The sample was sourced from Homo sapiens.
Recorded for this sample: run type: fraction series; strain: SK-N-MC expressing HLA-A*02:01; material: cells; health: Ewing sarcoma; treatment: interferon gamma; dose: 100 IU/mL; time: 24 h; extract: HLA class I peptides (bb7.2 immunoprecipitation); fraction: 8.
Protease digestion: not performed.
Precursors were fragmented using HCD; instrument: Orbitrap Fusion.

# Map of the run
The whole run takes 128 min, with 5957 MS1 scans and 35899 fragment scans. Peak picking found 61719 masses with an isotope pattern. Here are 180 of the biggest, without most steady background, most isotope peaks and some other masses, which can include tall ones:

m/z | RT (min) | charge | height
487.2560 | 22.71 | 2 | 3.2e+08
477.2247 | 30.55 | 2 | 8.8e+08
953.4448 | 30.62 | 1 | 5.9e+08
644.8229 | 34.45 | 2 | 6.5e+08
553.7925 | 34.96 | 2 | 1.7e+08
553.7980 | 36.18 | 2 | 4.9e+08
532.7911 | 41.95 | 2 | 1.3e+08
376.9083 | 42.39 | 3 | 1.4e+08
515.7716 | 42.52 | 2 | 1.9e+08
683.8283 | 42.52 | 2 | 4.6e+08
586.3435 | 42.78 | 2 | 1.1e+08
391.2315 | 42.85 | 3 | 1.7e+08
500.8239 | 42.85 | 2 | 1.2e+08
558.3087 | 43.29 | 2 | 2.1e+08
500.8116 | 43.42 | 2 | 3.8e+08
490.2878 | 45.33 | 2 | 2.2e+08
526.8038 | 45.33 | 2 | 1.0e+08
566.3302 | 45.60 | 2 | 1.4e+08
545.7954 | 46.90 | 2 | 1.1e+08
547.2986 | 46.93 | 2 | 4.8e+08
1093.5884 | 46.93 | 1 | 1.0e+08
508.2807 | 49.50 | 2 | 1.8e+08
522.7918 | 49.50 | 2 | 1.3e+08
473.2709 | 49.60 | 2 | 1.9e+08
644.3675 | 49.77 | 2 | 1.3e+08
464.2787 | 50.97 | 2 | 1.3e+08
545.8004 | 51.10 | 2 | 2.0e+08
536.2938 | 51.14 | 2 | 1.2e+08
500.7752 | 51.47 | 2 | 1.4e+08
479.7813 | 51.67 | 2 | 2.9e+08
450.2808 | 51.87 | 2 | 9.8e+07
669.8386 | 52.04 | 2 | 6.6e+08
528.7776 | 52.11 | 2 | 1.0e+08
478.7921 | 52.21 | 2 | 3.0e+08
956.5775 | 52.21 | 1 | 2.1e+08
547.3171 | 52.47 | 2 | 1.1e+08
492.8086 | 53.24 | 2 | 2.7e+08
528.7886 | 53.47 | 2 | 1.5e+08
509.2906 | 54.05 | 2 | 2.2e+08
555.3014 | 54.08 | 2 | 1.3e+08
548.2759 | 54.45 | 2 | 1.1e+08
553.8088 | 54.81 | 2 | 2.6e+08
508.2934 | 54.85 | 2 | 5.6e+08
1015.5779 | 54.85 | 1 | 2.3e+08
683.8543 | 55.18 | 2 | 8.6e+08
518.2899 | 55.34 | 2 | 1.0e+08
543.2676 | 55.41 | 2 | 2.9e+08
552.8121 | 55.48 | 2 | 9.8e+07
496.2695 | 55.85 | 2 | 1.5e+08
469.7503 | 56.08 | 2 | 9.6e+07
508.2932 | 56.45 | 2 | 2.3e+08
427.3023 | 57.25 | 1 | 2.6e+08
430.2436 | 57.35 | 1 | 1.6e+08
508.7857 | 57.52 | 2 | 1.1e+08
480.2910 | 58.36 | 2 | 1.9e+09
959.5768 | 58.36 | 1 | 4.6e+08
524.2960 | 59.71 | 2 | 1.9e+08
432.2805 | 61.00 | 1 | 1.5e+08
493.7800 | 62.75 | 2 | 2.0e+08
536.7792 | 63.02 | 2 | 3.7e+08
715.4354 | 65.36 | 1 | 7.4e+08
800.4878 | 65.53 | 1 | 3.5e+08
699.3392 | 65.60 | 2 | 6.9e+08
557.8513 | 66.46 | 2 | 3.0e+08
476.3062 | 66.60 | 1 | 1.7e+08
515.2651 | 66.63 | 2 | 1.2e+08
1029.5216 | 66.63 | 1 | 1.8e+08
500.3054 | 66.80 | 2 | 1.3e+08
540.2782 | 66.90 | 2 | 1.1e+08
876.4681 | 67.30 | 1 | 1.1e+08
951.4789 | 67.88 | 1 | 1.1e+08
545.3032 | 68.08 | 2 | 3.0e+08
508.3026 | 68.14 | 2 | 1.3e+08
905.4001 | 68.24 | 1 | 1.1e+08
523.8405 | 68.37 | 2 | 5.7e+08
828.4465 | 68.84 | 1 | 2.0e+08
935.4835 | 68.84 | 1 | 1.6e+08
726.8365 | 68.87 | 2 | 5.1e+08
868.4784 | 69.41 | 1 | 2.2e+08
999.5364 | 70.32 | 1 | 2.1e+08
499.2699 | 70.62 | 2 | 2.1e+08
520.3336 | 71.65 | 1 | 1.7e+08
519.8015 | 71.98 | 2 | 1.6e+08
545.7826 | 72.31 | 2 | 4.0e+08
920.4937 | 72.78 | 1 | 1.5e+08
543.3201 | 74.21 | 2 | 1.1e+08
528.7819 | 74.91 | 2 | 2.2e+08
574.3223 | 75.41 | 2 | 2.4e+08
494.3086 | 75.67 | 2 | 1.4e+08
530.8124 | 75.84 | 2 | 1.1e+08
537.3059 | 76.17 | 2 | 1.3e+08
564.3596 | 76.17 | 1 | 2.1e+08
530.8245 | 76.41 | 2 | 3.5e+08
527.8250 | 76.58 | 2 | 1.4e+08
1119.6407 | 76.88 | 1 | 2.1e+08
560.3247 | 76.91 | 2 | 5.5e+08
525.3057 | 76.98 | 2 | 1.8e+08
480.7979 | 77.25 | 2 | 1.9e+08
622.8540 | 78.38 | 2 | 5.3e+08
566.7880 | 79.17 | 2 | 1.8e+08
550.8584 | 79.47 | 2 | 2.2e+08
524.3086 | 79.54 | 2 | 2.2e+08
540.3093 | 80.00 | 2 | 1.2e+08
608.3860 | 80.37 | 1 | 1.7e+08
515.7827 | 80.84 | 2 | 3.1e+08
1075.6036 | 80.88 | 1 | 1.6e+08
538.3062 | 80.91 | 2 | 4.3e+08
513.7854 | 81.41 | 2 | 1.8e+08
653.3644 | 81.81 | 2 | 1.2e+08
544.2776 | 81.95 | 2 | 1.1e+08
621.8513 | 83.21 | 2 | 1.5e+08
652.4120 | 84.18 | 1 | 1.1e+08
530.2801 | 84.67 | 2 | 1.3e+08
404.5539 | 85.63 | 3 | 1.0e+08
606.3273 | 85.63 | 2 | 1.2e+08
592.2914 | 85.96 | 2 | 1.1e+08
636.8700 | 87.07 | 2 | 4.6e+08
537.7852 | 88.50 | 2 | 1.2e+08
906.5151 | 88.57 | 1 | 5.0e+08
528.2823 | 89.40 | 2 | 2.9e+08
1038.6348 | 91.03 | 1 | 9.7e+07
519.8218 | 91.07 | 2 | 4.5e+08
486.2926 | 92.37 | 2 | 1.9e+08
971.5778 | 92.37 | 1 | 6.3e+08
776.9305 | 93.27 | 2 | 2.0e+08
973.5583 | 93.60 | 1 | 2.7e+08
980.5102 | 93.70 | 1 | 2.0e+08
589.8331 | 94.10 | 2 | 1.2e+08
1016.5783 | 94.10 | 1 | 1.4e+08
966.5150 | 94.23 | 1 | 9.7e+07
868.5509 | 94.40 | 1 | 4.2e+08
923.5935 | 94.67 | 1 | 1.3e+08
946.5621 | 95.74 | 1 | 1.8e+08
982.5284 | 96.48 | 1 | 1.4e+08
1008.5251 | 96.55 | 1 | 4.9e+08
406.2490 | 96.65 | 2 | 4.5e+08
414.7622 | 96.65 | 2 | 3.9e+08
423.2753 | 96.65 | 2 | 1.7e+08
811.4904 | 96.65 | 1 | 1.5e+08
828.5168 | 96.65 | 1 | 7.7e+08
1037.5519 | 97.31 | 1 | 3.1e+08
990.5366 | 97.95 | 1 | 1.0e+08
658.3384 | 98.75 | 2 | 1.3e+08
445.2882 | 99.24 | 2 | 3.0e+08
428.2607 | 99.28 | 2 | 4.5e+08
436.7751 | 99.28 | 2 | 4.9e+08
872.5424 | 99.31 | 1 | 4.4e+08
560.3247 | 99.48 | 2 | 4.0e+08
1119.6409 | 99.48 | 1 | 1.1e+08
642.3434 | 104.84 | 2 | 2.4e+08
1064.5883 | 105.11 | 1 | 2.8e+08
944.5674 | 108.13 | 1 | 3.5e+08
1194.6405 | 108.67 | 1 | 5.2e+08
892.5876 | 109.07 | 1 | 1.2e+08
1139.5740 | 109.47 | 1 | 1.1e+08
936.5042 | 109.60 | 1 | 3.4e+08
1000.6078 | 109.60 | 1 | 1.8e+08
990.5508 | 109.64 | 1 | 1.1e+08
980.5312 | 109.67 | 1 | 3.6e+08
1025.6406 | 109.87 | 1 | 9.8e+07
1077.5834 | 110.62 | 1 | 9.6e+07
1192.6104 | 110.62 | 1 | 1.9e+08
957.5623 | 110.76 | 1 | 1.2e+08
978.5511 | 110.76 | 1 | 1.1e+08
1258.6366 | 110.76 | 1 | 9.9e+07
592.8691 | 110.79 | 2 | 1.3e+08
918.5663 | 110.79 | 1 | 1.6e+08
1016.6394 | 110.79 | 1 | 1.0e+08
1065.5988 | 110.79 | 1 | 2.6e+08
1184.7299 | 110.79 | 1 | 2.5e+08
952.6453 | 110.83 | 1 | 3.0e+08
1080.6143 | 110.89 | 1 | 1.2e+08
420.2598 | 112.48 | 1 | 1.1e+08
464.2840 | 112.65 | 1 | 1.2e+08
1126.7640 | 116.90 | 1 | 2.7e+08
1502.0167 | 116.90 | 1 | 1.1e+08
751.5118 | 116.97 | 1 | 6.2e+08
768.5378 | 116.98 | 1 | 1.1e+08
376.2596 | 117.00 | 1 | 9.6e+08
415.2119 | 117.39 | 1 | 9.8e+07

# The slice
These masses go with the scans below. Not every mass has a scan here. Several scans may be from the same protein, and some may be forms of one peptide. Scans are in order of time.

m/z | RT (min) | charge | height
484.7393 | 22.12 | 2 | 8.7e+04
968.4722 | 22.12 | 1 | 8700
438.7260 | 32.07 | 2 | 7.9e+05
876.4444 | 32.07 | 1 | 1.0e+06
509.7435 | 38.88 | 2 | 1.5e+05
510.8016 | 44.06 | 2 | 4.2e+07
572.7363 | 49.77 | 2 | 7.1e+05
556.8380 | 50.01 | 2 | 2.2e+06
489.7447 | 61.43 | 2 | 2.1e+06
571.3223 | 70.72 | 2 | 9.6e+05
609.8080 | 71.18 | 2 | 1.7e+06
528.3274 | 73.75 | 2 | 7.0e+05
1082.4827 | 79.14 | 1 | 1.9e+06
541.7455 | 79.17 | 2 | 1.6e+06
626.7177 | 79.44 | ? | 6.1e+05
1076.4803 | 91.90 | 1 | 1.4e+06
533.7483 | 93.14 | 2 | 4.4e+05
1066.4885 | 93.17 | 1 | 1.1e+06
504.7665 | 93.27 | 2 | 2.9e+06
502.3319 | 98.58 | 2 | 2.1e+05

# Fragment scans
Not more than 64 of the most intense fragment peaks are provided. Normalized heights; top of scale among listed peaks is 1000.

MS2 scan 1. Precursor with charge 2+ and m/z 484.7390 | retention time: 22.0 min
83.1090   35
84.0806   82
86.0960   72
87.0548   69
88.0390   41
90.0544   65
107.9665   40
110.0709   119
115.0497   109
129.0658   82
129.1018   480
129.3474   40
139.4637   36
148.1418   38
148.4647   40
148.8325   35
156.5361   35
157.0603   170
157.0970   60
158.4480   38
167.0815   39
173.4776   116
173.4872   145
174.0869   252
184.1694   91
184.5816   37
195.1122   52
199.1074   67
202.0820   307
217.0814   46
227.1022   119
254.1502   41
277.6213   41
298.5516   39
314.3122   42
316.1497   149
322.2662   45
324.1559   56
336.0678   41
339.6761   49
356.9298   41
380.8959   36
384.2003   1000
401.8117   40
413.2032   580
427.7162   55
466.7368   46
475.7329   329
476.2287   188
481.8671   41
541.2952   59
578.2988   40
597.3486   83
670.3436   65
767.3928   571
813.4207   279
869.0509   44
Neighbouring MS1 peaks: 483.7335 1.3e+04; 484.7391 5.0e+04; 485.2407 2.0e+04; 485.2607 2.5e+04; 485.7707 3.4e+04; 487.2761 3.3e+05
Labelled peaks:
* 84.0806 = imm K-NH3
* 87.0548 = a1
* 90.0544 = y1
* 174.0869 = a2
* 195.1122 = internal PP
* 199.1074 = internal PE-CO
* 202.0820 = b2
* 227.1022 = internal PE
* 316.1497 = y3
* 324.1559 = internal PPE
* 384.2003 = y7^2+
* 413.2032 = y4
* 427.7162 = y8^2+
* 475.7329 = prec-H2O^2+
* 476.2287 = prec-NH3^2+
* 541.2952 = y5
* 670.3436 = y6
* 767.3928 = y7
Peptide: NSPEKPPEA
Chance of being right: 0.99
Other possibilities: none in contention
Source protein: Leucine-rich repeat and WD repeat-containing protein 1 (LRWD1, Q9UFC0)

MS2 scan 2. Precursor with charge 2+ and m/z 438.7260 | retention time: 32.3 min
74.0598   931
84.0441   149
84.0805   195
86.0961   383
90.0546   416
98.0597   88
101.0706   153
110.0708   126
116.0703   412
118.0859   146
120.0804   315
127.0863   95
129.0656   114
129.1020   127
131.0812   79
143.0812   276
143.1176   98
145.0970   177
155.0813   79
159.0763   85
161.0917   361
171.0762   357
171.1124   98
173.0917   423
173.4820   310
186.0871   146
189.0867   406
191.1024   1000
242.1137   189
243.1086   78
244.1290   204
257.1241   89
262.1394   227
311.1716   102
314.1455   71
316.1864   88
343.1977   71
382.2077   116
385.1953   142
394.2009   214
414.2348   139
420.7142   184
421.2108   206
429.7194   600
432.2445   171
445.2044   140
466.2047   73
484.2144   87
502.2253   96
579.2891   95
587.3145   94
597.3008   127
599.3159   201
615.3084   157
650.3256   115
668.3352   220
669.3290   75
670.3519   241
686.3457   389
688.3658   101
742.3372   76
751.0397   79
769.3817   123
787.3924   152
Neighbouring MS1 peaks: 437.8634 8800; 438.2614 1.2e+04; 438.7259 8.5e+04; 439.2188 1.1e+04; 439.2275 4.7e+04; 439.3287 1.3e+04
Labelled peaks:
* 74.0598 = imm T
* 84.0441 = imm Q-NH3
* 86.0961 = imm L/I
* 90.0546 = y1
* 101.0706 = imm Q
* 129.0656 = internal AG
* 143.1176 = internal GL-CO
* 161.0917 = a2
* 171.0762 = b2-H2O
* 171.1124 = internal GL
* 173.0917 = y2-H2O
* 186.0871 = internal GQ
* 189.0867 = b2
* 191.1024 = y2
* 242.1137 = b3-H2O
* 243.1086 = internal GQG
* 244.1290 = y3-H2O
* 257.1241 = internal AGQ
* 262.1394 = y3
* 314.1455 = internal AGQG
* 343.1977 = internal GLAT
* 414.2348 = y5-H2O
* 429.7194 = prec-H2O^2+
* 432.2445 = y5
* 445.2044 = b5
* 484.2144 = b6-H2O
* 502.2253 = b6
* 587.3145 = a7
* 597.3008 = b7-H2O
* 599.3159 = y7-H2O
* 615.3084 = b7
* 668.3352 = b8-H2O
* 670.3519 = y8-H2O
* 686.3457 = b8
* 688.3658 = y8
* 769.3817 = b9-H2O
* 787.3924 = b9
Peptide: STAGQGLATA
Chance of being right: 0.99
Other possibilities: none in contention
Source protein: Apolipoprotein L6 (APOL6, Q9BWW8)

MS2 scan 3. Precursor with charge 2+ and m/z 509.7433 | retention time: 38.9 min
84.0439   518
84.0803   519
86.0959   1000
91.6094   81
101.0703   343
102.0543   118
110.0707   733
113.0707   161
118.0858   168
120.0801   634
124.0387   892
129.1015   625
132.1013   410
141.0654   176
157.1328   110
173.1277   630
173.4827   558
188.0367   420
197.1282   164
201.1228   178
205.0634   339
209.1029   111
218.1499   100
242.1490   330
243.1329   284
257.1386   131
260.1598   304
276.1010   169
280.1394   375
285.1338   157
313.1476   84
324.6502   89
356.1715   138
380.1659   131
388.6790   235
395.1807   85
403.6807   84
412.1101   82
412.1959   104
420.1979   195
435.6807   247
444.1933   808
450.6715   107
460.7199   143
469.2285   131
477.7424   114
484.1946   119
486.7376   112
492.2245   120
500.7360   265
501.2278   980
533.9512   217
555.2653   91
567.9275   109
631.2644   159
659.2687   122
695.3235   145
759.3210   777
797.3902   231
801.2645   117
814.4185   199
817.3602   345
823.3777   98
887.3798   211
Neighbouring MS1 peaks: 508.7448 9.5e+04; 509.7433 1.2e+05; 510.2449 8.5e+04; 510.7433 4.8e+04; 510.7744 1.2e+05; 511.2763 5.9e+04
Labelled peaks:
* 84.0439 = imm Q-NH3
* 86.0959 = imm L/I
* 101.0703 = imm Q
* 110.0707 = imm H
* 120.0801 = imm F
* 132.1013 = y1
* 141.0654 = b2-CH4SO
* 205.0634 = b2
* 209.1029 = internal AH
* 242.1490 = y2-H2O
* 243.1329 = y2-NH3
* 257.1386 = internal HF-CO
* 260.1598 = y2
* 276.1010 = b3
* 280.1394 = internal AAH
* 285.1338 = internal HF
* 356.1715 = internal AHF
* 380.1659 = b7^2+
* 420.1979 = b5-CH4SO
* 435.6807 = b8-NH3^2+
* 444.1933 = b8^2+
* 477.7424 = prec-CH4SO^2+
* 484.1946 = b5
* 500.7360 = prec-H2O^2+
* 501.2278 = prec-NH3^2+
* 631.2644 = b6
* 695.3235 = b7-CH4SO
* 759.3210 = b7
* 797.3902 = y7-NH3
* 814.4185 = y7
* 823.3777 = b8-CH4SO
* 887.3798 = b8
Peptide: GM[+15.9949]AAHFQQL
Chance of being right: 0.99
Other possibilities: none in contention
Source protein: Zinc finger protein 687 (ZNF687, Q8N1G0)

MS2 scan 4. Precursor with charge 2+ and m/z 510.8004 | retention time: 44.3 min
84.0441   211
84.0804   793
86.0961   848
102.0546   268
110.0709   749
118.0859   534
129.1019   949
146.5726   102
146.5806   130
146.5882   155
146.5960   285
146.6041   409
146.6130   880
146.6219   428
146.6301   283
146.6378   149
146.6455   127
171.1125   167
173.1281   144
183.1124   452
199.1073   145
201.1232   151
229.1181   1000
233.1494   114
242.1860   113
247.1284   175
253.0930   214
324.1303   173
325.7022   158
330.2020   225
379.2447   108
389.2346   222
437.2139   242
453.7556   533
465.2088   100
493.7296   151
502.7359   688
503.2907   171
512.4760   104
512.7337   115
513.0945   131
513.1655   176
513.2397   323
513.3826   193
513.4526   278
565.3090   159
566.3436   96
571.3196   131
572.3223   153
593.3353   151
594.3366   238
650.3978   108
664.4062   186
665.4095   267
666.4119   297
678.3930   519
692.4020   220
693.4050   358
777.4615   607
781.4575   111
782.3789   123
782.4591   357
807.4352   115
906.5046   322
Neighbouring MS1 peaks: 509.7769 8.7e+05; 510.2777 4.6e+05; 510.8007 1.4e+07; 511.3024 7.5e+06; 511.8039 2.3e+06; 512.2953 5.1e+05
Labelled peaks: none made
Peptide: unknown

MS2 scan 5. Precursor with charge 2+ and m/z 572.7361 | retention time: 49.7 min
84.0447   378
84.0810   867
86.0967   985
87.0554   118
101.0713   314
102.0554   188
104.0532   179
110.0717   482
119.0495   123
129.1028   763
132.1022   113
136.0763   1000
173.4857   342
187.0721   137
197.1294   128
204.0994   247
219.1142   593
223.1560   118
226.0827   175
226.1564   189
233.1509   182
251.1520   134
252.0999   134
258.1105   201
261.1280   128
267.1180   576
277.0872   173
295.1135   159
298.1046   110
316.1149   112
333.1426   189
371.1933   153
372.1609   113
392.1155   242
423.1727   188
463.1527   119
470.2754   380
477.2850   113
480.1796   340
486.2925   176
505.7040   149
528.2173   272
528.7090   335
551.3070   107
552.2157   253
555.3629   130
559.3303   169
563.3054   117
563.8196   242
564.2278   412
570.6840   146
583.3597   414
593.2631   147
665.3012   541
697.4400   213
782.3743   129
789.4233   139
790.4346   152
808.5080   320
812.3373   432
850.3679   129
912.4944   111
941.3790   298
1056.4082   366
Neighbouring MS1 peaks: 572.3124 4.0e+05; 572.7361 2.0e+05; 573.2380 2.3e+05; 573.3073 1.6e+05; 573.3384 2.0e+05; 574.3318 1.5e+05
Labelled peaks:
* 84.0447 = imm E-H2O
* 86.0967 = imm L/I
* 87.0554 = imm N
* 101.0713 = imm Q
* 102.0554 = imm E
* 104.0532 = imm M
* 136.0763 = imm Y
* 187.0721 = y2-NH3
* 204.0994 = y2
* 267.1180 = a2
* 295.1135 = b2
* 316.1149 = y3-NH3
* 333.1426 = y3
* 371.1933 = internal QEL
* 423.1727 = b3
* 463.1527 = y4-NH3
* 480.1796 = y4
* 552.2157 = b4
* 564.2278 = prec-NH3^2+
* 593.2631 = y5
* 665.3012 = b5
* 812.3373 = b6
* 850.3679 = y7
* 941.3790 = b7
Peptide: YMQELM[+15.9949]ENA
Chance of being right: 0.99
Other possibilities: none in contention
Source protein: Protein Niban 1 (NIBAN1, Q9BZQ8)

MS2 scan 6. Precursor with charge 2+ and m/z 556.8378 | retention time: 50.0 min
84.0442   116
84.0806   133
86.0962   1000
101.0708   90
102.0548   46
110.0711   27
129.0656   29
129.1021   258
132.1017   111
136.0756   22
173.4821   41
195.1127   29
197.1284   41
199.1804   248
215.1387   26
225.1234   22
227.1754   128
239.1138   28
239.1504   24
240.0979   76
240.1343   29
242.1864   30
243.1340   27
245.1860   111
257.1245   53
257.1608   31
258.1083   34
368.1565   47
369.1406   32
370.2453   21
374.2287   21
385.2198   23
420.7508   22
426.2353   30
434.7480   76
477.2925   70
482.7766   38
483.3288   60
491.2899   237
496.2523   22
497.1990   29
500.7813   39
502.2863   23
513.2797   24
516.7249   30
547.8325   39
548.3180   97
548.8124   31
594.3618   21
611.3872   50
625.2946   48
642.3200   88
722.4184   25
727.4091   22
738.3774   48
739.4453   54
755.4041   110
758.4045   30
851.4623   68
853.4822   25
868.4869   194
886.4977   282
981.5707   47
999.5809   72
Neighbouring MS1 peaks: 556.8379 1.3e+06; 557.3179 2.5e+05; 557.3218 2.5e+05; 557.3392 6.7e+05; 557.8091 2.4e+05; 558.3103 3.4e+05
Labelled peaks:
* 84.0442 = imm E-H2O
* 84.0806 = imm K-NH3
* 86.0962 = imm L/I
* 101.0708 = imm Q
* 102.0548 = imm E
* 132.1017 = y1
* 199.1804 = a2
* 215.1387 = internal EL-CO
* 225.1234 = internal EL-H2O
* 227.1754 = b2
* 240.0979 = internal QE-H2O
* 242.1864 = internal LK
* 243.1340 = internal EL
* 245.1860 = y2
* 257.1245 = internal QQ
* 257.1608 = internal KQ
* 258.1083 = internal QE
* 370.2453 = internal LKQ
* 374.2287 = y3
* 385.2198 = internal KQQ
* 426.2353 = b7-NH3^2+
* 434.7480 = b7^2+
* 482.7766 = b8-NH3^2+
* 483.3288 = b4
* 491.2899 = b8^2+
* 502.2863 = y4
* 513.2797 = internal KQQQ
* 547.8325 = prec-H2O^2+
* 548.3180 = prec-NH3^2+
* 594.3618 = b5-NH3
* 611.3872 = b5
* 722.4184 = b6-NH3
* 739.4453 = b6
* 758.4045 = y6
* 851.4623 = b7-NH3
* 868.4869 = b7
* 886.4977 = y7
* 981.5707 = b8
* 999.5809 = y8
Peptide: ILKQQQELL
Chance of being right: 0.99
Other possibilities: none in contention
Source protein: Dehydrodolichyl diphosphate synthase complex subunit NUS1 (NUS1, Q96E22)

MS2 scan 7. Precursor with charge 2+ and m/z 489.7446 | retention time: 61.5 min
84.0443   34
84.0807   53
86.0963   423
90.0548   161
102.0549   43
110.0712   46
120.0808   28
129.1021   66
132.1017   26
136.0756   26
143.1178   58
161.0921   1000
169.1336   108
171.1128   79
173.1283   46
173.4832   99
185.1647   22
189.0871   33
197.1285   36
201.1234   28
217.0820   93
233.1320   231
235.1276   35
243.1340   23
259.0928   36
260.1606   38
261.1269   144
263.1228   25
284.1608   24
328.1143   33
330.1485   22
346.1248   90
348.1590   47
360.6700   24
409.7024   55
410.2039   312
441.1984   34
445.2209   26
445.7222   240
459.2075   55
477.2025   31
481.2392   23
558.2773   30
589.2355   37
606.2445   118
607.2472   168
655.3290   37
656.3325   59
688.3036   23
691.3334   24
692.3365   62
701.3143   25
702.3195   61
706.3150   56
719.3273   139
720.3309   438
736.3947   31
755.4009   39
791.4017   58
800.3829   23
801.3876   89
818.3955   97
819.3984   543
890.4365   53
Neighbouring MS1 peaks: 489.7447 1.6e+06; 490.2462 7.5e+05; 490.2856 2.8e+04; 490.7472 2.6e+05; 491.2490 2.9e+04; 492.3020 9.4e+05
Labelled peaks:
* 84.0443 = imm E-H2O
* 86.0963 = imm L/I
* 90.0548 = y1
* 102.0549 = imm E
* 143.1178 = internal VA-CO
* 161.0921 = y2
* 171.1128 = internal VA
* 173.1283 = internal IS-CO
* 189.0871 = internal SE-CO
* 197.1285 = b2-CH4SO
* 201.1234 = internal IS
* 217.0820 = internal SE
* 233.1320 = a2
* 243.1340 = internal EL
* 259.0928 = internal EE
* 260.1606 = y3
* 261.1269 = b2
* 284.1608 = b3-CH4SO
* 328.1143 = internal SEE-H2O
* 330.1485 = b3-H2O
* 346.1248 = internal SEE
* 348.1590 = b3
* 459.2075 = internal ISEE
* 477.2025 = b4
* 606.2445 = b5
* 655.3290 = b6-CH4SO
* 691.3334 = a6
* 701.3143 = b6-H2O
* 719.3273 = b6
* 800.3829 = b7-H2O
* 818.3955 = b7
Peptide: M[+15.9949]ISEELVAA
Chance of being right: 0.99
Other possibilities: none in contention
Source protein: Leucine-rich repeat and WD repeat-containing protein 1 (LRWD1, Q9UFC0)

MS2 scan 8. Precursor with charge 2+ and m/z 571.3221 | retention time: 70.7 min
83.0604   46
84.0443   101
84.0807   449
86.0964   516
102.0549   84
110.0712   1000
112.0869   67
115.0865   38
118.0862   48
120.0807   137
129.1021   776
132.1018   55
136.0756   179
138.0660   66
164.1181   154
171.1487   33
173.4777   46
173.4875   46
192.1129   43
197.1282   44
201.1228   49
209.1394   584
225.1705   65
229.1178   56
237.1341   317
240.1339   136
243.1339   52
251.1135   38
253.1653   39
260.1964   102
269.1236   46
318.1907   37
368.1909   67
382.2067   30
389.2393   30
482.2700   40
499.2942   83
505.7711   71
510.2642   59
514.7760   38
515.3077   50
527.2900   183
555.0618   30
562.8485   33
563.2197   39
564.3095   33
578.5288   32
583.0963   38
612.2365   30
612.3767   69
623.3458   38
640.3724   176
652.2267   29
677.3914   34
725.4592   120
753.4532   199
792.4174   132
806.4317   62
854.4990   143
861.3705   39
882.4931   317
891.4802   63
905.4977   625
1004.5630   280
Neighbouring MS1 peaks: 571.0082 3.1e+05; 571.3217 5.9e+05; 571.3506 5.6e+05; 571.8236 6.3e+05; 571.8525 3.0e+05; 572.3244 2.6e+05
Labelled peaks:
* 84.0443 = imm E-H2O
* 86.0964 = imm L/I
* 102.0549 = imm E
* 110.0712 = imm H
* 112.0869 = imm R-NH3
* 120.0807 = imm F
* 132.1018 = y1
* 201.1228 = internal VE-CO
* 209.1394 = a2
* 229.1178 = internal VE
* 237.1341 = b2
* 243.1339 = y2-H2O
* 318.1907 = b3-H2O
* 505.7711 = b8^2+
* 677.3914 = y5
* 806.4317 = y6
* 905.4977 = y7
* 1004.5630 = y8
Peptide: HVVERLFEI
Chance of being right: 0.90
Other possibilities: none in contention
Source protein: Zinc finger protein 670 (ZNF670, Q9BS34)

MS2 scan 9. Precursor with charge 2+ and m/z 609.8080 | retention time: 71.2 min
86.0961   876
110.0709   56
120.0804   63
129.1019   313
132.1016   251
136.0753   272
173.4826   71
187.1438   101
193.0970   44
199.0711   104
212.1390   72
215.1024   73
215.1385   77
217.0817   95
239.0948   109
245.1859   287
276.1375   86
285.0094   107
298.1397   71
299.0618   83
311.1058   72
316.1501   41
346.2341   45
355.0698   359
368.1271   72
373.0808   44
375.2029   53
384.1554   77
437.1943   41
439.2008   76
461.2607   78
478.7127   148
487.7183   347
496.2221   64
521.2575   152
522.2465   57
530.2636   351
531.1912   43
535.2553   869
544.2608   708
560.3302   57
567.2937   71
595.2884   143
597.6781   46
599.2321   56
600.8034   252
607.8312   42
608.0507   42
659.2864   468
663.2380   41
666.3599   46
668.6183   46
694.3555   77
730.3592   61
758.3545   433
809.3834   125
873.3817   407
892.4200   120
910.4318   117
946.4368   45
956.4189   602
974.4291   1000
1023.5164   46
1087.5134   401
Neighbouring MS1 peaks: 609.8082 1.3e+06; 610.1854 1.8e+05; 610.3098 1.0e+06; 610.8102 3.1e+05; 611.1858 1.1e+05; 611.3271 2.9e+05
Labelled peaks:
* 86.0961 = imm L/I
* 132.1016 = y1
* 136.0753 = imm Y
* 187.1438 = internal TL-CO
* 199.0711 = internal DT-H2O
* 212.1390 = b2-CH4SO
* 215.1024 = internal VD
* 215.1385 = internal TL
* 217.0817 = internal DT
* 245.1859 = y2
* 276.1375 = b2
* 298.1397 = internal VDT-H2O
* 311.1058 = internal M[+15.9949]Y
* 316.1501 = internal VDT
* 346.2341 = y3
* 368.1271 = internal M[+15.9949]YG
* 375.2029 = b3-CH4SO
* 384.1554 = internal YGY
* 437.1943 = b7^2+
* 439.2008 = b3
* 461.2607 = y4
* 478.7127 = b8-H2O^2+
* 487.7183 = b8^2+
* 496.2221 = b4
* 531.1912 = internal M[+15.9949]YGY
* 535.2553 = b9-H2O^2+
* 544.2608 = b9^2+
* 560.3302 = y5
* 595.2884 = b5-CH4SO
* 600.8034 = prec-H2O^2+
* 659.2864 = b5
* 694.3555 = b6-CH4SO
* 730.3592 = a6
* 758.3545 = b6
* 809.3834 = b7-CH4SO
* 873.3817 = b7
* 910.4318 = b8-CH4SO
* 946.4368 = a8
* 956.4189 = b8-H2O
* 974.4291 = b8
* 1023.5164 = b9-CH4SO
* 1087.5134 = b9
Peptide: KM[+15.9949]YGYVDTLL
Chance of being right: 0.99
Other possibilities: none in contention
Source protein: General transcription factor 3C polypeptide 3 (GTF3C3, Q9Y5Q9)

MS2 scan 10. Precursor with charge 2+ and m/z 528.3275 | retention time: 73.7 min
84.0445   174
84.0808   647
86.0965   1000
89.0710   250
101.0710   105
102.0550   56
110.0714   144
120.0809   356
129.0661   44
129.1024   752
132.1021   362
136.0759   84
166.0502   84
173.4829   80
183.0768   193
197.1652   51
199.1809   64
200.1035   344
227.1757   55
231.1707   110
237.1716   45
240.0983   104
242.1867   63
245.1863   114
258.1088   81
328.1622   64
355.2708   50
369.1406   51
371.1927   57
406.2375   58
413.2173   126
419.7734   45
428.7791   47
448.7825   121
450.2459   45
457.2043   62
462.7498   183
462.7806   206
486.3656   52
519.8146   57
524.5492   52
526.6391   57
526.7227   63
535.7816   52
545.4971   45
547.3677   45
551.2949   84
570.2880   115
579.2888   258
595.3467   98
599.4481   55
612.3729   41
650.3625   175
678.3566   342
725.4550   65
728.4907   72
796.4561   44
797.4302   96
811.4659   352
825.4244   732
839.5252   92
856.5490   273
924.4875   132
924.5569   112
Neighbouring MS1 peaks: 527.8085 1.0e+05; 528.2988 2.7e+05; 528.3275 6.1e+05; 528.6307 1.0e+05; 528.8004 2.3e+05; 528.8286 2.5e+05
Labelled peaks:
* 84.0445 = imm E-H2O
* 84.0808 = imm K-NH3
* 86.0965 = imm L/I
* 101.0710 = imm Q
* 102.0550 = imm E
* 132.1021 = y1
* 183.0768 = b2-NH3
* 200.1035 = b2
* 227.1757 = y2-H2O
* 245.1863 = y2
* 328.1622 = b3
* 355.2708 = internal LKL
* 371.1927 = internal QEL
* 406.2375 = b7^2+
* 419.7734 = y7-H2O^2+
* 428.7791 = y7^2+
* 457.2043 = b4
* 462.7806 = b8^2+
* 486.3656 = y4
* 519.8146 = prec-NH3^2+
* 570.2880 = b5
* 599.4481 = y5
* 728.4907 = y6
* 811.4659 = b7
* 839.5252 = y7-NH3
* 856.5490 = y7
* 924.5569 = b8
Peptide: AQQELKLLL
Chance of being right: 0.99
Other possibilities: none in contention
Source protein: General transcription factor 3C polypeptide 3 (GTF3C3, Q9Y5Q9)

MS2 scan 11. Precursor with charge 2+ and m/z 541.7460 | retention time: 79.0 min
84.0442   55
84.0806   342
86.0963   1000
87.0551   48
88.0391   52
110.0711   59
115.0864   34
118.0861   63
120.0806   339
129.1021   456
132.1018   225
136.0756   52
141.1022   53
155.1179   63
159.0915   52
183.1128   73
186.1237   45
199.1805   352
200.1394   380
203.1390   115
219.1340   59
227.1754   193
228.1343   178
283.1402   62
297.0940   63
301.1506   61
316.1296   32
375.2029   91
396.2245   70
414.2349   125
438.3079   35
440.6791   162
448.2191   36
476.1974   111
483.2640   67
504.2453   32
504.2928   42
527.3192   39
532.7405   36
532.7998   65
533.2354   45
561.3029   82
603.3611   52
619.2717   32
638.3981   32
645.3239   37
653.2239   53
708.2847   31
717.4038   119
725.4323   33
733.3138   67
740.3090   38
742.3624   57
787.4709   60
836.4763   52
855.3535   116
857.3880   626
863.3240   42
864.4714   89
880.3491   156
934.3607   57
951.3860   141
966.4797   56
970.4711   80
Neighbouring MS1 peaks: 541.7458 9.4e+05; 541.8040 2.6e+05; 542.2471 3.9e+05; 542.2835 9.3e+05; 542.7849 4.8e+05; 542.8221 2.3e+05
Labelled peaks:
* 84.0442 = imm E-H2O
* 86.0963 = imm L/I
* 87.0551 = a1
* 88.0391 = imm D
* 120.0806 = imm F
* 132.1018 = y1
* 200.1394 = a2
* 203.1390 = y2
* 228.1343 = b2
* 375.2029 = b3
* 504.2453 = b4
* 532.7405 = prec-H2O^2+
* 533.2354 = prec-NH3^2+
* 619.2717 = b5
* 708.2847 = y6
* 733.3138 = b6
* 855.3535 = y7
* 863.3240 = b7-NH3
* 880.3491 = b7
* 934.3607 = b8-NH3
* 951.3860 = b8
Peptide: NLFEDNM[+15.9949]AL
Chance of being right: 0.99
Other possibilities: none in contention
Source protein: Protein Niban 1 (NIBAN1, Q9BZQ8)
Probably mixed in: RVTFVNFTV, charge 2, m/z 541.80; its peaks: y1 118.0861, y2 219.1340, b4 504.2928, b5 603.3611, b6 717.4038, b7 864.4714

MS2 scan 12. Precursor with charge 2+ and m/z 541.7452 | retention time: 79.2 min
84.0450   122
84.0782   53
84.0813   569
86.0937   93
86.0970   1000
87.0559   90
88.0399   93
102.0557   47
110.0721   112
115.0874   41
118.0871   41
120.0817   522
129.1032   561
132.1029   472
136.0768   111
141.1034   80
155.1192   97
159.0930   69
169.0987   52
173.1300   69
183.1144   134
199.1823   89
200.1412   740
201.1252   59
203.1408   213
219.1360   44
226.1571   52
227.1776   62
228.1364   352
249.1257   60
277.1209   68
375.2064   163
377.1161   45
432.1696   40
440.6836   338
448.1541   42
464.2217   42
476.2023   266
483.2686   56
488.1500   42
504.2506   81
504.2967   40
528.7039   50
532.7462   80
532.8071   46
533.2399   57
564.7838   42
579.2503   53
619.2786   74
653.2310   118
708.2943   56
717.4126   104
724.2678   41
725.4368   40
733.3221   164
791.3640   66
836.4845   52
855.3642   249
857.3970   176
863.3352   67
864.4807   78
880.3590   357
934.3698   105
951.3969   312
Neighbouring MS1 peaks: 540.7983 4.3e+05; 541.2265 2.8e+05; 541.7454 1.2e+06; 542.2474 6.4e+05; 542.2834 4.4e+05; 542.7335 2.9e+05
The same precursor as scan 11 and at about the same time. The peaks in common include scan 11's b5, b6, b7, b8, y1, y2, y6 and y7.
Labelled peaks:
* 84.0450 = imm E-H2O
* 86.0970 = imm L/I
* 87.0559 = a1
* 88.0399 = imm D
* 102.0557 = imm E
* 120.0817 = imm F
* 132.1029 = y1
* 200.1412 = a2
* 203.1408 = y2
* 228.1364 = b2
* 249.1257 = internal FE-CO
* 277.1209 = internal FE
* 375.2064 = b3
* 377.1161 = internal DNM[+15.9949]
* 448.1541 = internal DNM[+15.9949]A
* 464.2217 = y4
* 504.2506 = b4
* 532.7462 = prec-H2O^2+
* 533.2399 = prec-NH3^2+
* 579.2503 = y5
* 619.2786 = b5
* 708.2943 = y6
* 733.3221 = b6
* 791.3640 = y7-CH4SO
* 855.3642 = y7
* 863.3352 = b7-NH3
* 880.3590 = b7
* 934.3698 = b8-NH3
* 951.3969 = b8
Peptide: NLFEDNM[+15.9949]AL
Chance of being right: 0.99
Other possibilities: none in contention
Source protein: Protein Niban 1 (NIBAN1, Q9BZQ8)

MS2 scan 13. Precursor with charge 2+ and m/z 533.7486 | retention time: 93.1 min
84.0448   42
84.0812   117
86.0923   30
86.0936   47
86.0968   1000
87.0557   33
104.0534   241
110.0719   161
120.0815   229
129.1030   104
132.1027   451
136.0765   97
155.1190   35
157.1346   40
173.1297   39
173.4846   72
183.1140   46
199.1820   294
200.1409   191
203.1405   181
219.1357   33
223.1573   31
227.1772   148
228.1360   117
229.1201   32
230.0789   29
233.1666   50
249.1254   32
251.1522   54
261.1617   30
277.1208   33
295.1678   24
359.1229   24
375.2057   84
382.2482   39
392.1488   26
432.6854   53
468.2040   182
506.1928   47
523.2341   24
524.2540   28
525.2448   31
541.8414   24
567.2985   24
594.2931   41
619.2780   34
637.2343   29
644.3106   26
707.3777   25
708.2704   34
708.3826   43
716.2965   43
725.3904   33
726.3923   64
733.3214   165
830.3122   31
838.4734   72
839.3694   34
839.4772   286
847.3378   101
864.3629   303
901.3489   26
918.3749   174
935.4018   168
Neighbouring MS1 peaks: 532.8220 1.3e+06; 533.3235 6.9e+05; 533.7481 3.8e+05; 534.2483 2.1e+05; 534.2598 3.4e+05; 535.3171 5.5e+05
Relative to scan 12, the neutral mass is about 15.99 Da lighter. Recurring here: scan 12's b2, b3, b5, b6, y1 and y2. Shifted by that mass: that scan's b7 to 864.3629, b8 to 935.4018, y7 to 839.3694.
Labelled peaks:
* 84.0448 = imm E-H2O
* 86.0968 = imm L/I
* 87.0557 = a1
* 104.0534 = imm M
* 120.0815 = imm F
* 132.1027 = y1
* 200.1409 = a2
* 203.1405 = y2
* 228.1360 = b2
* 230.0789 = internal DN
* 233.1666 = internal LF-CO
* 249.1254 = internal FE-CO
* 261.1617 = internal LF
* 277.1208 = internal FE
* 359.1229 = internal EDN
* 375.2057 = b3
* 392.1488 = internal FED
* 506.1928 = internal FEDN
* 619.2780 = b5
* 716.2965 = b6-NH3
* 733.3214 = b6
* 839.3694 = y7
* 847.3378 = b7-NH3
* 864.3629 = b7
* 918.3749 = b8-NH3
* 935.4018 = b8
Peptide: NLFEDNMAL
Chance of being right: 0.99
Other possibilities: none in contention
Source protein: Protein Niban 1 (NIBAN1, Q9BZQ8)

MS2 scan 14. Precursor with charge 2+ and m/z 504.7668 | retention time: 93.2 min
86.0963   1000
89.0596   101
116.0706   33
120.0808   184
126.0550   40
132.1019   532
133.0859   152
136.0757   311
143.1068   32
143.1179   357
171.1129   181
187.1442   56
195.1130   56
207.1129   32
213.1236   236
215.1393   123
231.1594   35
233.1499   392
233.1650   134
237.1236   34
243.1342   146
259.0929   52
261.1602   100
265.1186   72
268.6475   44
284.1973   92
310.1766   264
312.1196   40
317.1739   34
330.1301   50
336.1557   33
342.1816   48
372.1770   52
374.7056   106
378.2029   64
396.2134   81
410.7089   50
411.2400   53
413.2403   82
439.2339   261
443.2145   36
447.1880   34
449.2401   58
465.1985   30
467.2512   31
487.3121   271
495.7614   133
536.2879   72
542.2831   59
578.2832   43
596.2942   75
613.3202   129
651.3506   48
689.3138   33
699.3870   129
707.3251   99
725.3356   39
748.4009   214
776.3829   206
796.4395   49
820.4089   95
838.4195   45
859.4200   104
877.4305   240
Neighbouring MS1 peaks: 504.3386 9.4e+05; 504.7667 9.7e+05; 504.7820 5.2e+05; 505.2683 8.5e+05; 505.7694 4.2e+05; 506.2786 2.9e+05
Labelled peaks:
* 86.0963 = imm L/I
* 132.1019 = y1
* 136.0757 = imm Y
* 143.1179 = a2
* 171.1129 = b2
* 215.1393 = y2-H2O
* 233.1499 = y2
* 237.1236 = internal YT-CO
* 243.1342 = internal LE
* 259.0929 = internal EE
* 265.1186 = internal YT
* 284.1973 = b3
* 312.1196 = internal EEA-H2O
* 330.1301 = internal EEA
* 336.1557 = internal AYT
* 372.1770 = internal LEE
* 378.2029 = y3-H2O
* 396.2134 = y3
* 413.2403 = b4
* 443.2145 = internal LEEA
* 449.2401 = y4-H2O
* 465.1985 = internal EAYT
* 467.2512 = y4
* 495.7614 = prec-H2O^2+
* 542.2831 = b5
* 578.2832 = y5-H2O
* 596.2942 = y5
* 613.3202 = b6
* 707.3251 = y6-H2O
* 725.3356 = y6
* 776.3829 = b7
* 820.4089 = y7-H2O
* 838.4195 = y7
* 859.4200 = b8-H2O
* 877.4305 = b8
Peptide: GLLEEAYTL
Chance of being right: 0.99
Other possibilities: none in contention
Source protein: Protein Niban 1 (NIBAN1, Q9BZQ8)

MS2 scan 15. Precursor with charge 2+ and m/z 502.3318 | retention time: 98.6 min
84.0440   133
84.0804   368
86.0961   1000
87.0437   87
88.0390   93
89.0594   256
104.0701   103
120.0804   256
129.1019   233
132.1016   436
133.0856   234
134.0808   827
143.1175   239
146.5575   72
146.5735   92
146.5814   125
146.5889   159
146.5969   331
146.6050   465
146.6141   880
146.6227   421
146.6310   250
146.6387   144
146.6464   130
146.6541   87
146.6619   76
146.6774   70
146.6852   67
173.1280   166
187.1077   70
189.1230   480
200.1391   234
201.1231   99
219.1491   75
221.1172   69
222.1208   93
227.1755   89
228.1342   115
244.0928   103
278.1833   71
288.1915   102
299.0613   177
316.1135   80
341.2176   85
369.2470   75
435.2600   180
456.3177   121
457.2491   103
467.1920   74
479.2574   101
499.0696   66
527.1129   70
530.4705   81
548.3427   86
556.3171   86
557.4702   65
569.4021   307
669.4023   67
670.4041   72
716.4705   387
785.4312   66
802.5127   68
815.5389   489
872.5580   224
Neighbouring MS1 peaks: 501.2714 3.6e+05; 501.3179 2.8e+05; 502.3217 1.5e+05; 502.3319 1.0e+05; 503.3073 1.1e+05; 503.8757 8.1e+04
Labelled peaks:
* 84.0804 = imm K-NH3
* 86.0961 = imm L/I
* 120.0804 = imm F
* 132.1016 = y1
* 189.1230 = y2
* 288.1915 = y3
* 435.2600 = y4
* 456.3177 = b4
* 548.3427 = y5
* 569.4021 = b5
* 716.4705 = b6
* 815.5389 = b7
* 872.5580 = b8
Peptide: KTLLLFVGL
Chance of being right: 0.99
Other possibilities: none in contention
Source protein: Clusterin (CLU, P10909)

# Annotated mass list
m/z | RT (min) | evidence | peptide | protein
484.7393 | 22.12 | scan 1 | NSPEKPPEA | LRWD1
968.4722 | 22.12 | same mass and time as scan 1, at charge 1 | NSPEKPPEA | LRWD1
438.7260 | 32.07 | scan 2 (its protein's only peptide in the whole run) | STAGQGLATA | APOL6 (rests on one peptide)
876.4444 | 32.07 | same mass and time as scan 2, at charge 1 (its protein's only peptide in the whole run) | STAGQGLATA | APOL6 (rests on one peptide)
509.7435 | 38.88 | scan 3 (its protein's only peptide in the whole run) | GM[+15.9949]AAHFQQL | ZNF687 (rests on one peptide)
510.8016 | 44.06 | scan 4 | unknown | -
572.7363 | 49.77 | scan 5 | YMQELM[+15.9949]ENA | NIBAN1
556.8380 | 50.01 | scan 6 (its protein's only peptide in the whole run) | ILKQQQELL | NUS1 (rests on one peptide)
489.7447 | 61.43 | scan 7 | M[+15.9949]ISEELVAA | LRWD1
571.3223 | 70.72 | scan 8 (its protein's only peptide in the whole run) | HVVERLFEI | ZNF670 (rests on one peptide)
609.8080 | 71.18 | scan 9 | KM[+15.9949]YGYVDTLL | GTF3C3
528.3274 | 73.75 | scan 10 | AQQELKLLL | GTF3C3
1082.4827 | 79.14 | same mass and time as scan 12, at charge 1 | NLFEDNM[+15.9949]AL | NIBAN1
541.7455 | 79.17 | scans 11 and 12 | NLFEDNM[+15.9949]AL | NIBAN1
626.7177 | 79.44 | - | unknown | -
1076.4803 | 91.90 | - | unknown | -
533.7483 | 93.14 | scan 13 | NLFEDNMAL | NIBAN1
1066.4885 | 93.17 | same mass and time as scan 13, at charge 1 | NLFEDNMAL | NIBAN1
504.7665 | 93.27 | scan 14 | GLLEEAYTL | NIBAN1
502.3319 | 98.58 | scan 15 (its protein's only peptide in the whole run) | KTLLLFVGL | CLU (rests on one peptide)

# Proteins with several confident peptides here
- Scans 1 and 7: 2 peptides of Leucine-rich repeat and WD repeat-containing protein 1 (LRWD1, Q9UFC0). These scans cover residues 194-202 and 211-219 of its 647 residues.
- Scans 5, 11, 12, 13 and 14: 3 peptides of Protein Niban 1 (NIBAN1, Q9BZQ8). These scans cover residues 274-282, 442-450 and 567-575 of its 928 residues.
- Scans 9 and 10: 2 peptides of General transcription factor 3C polypeptide 3 (GTF3C3, Q9Y5Q9). These scans cover residues 529-537 and 548-557 of its 886 residues.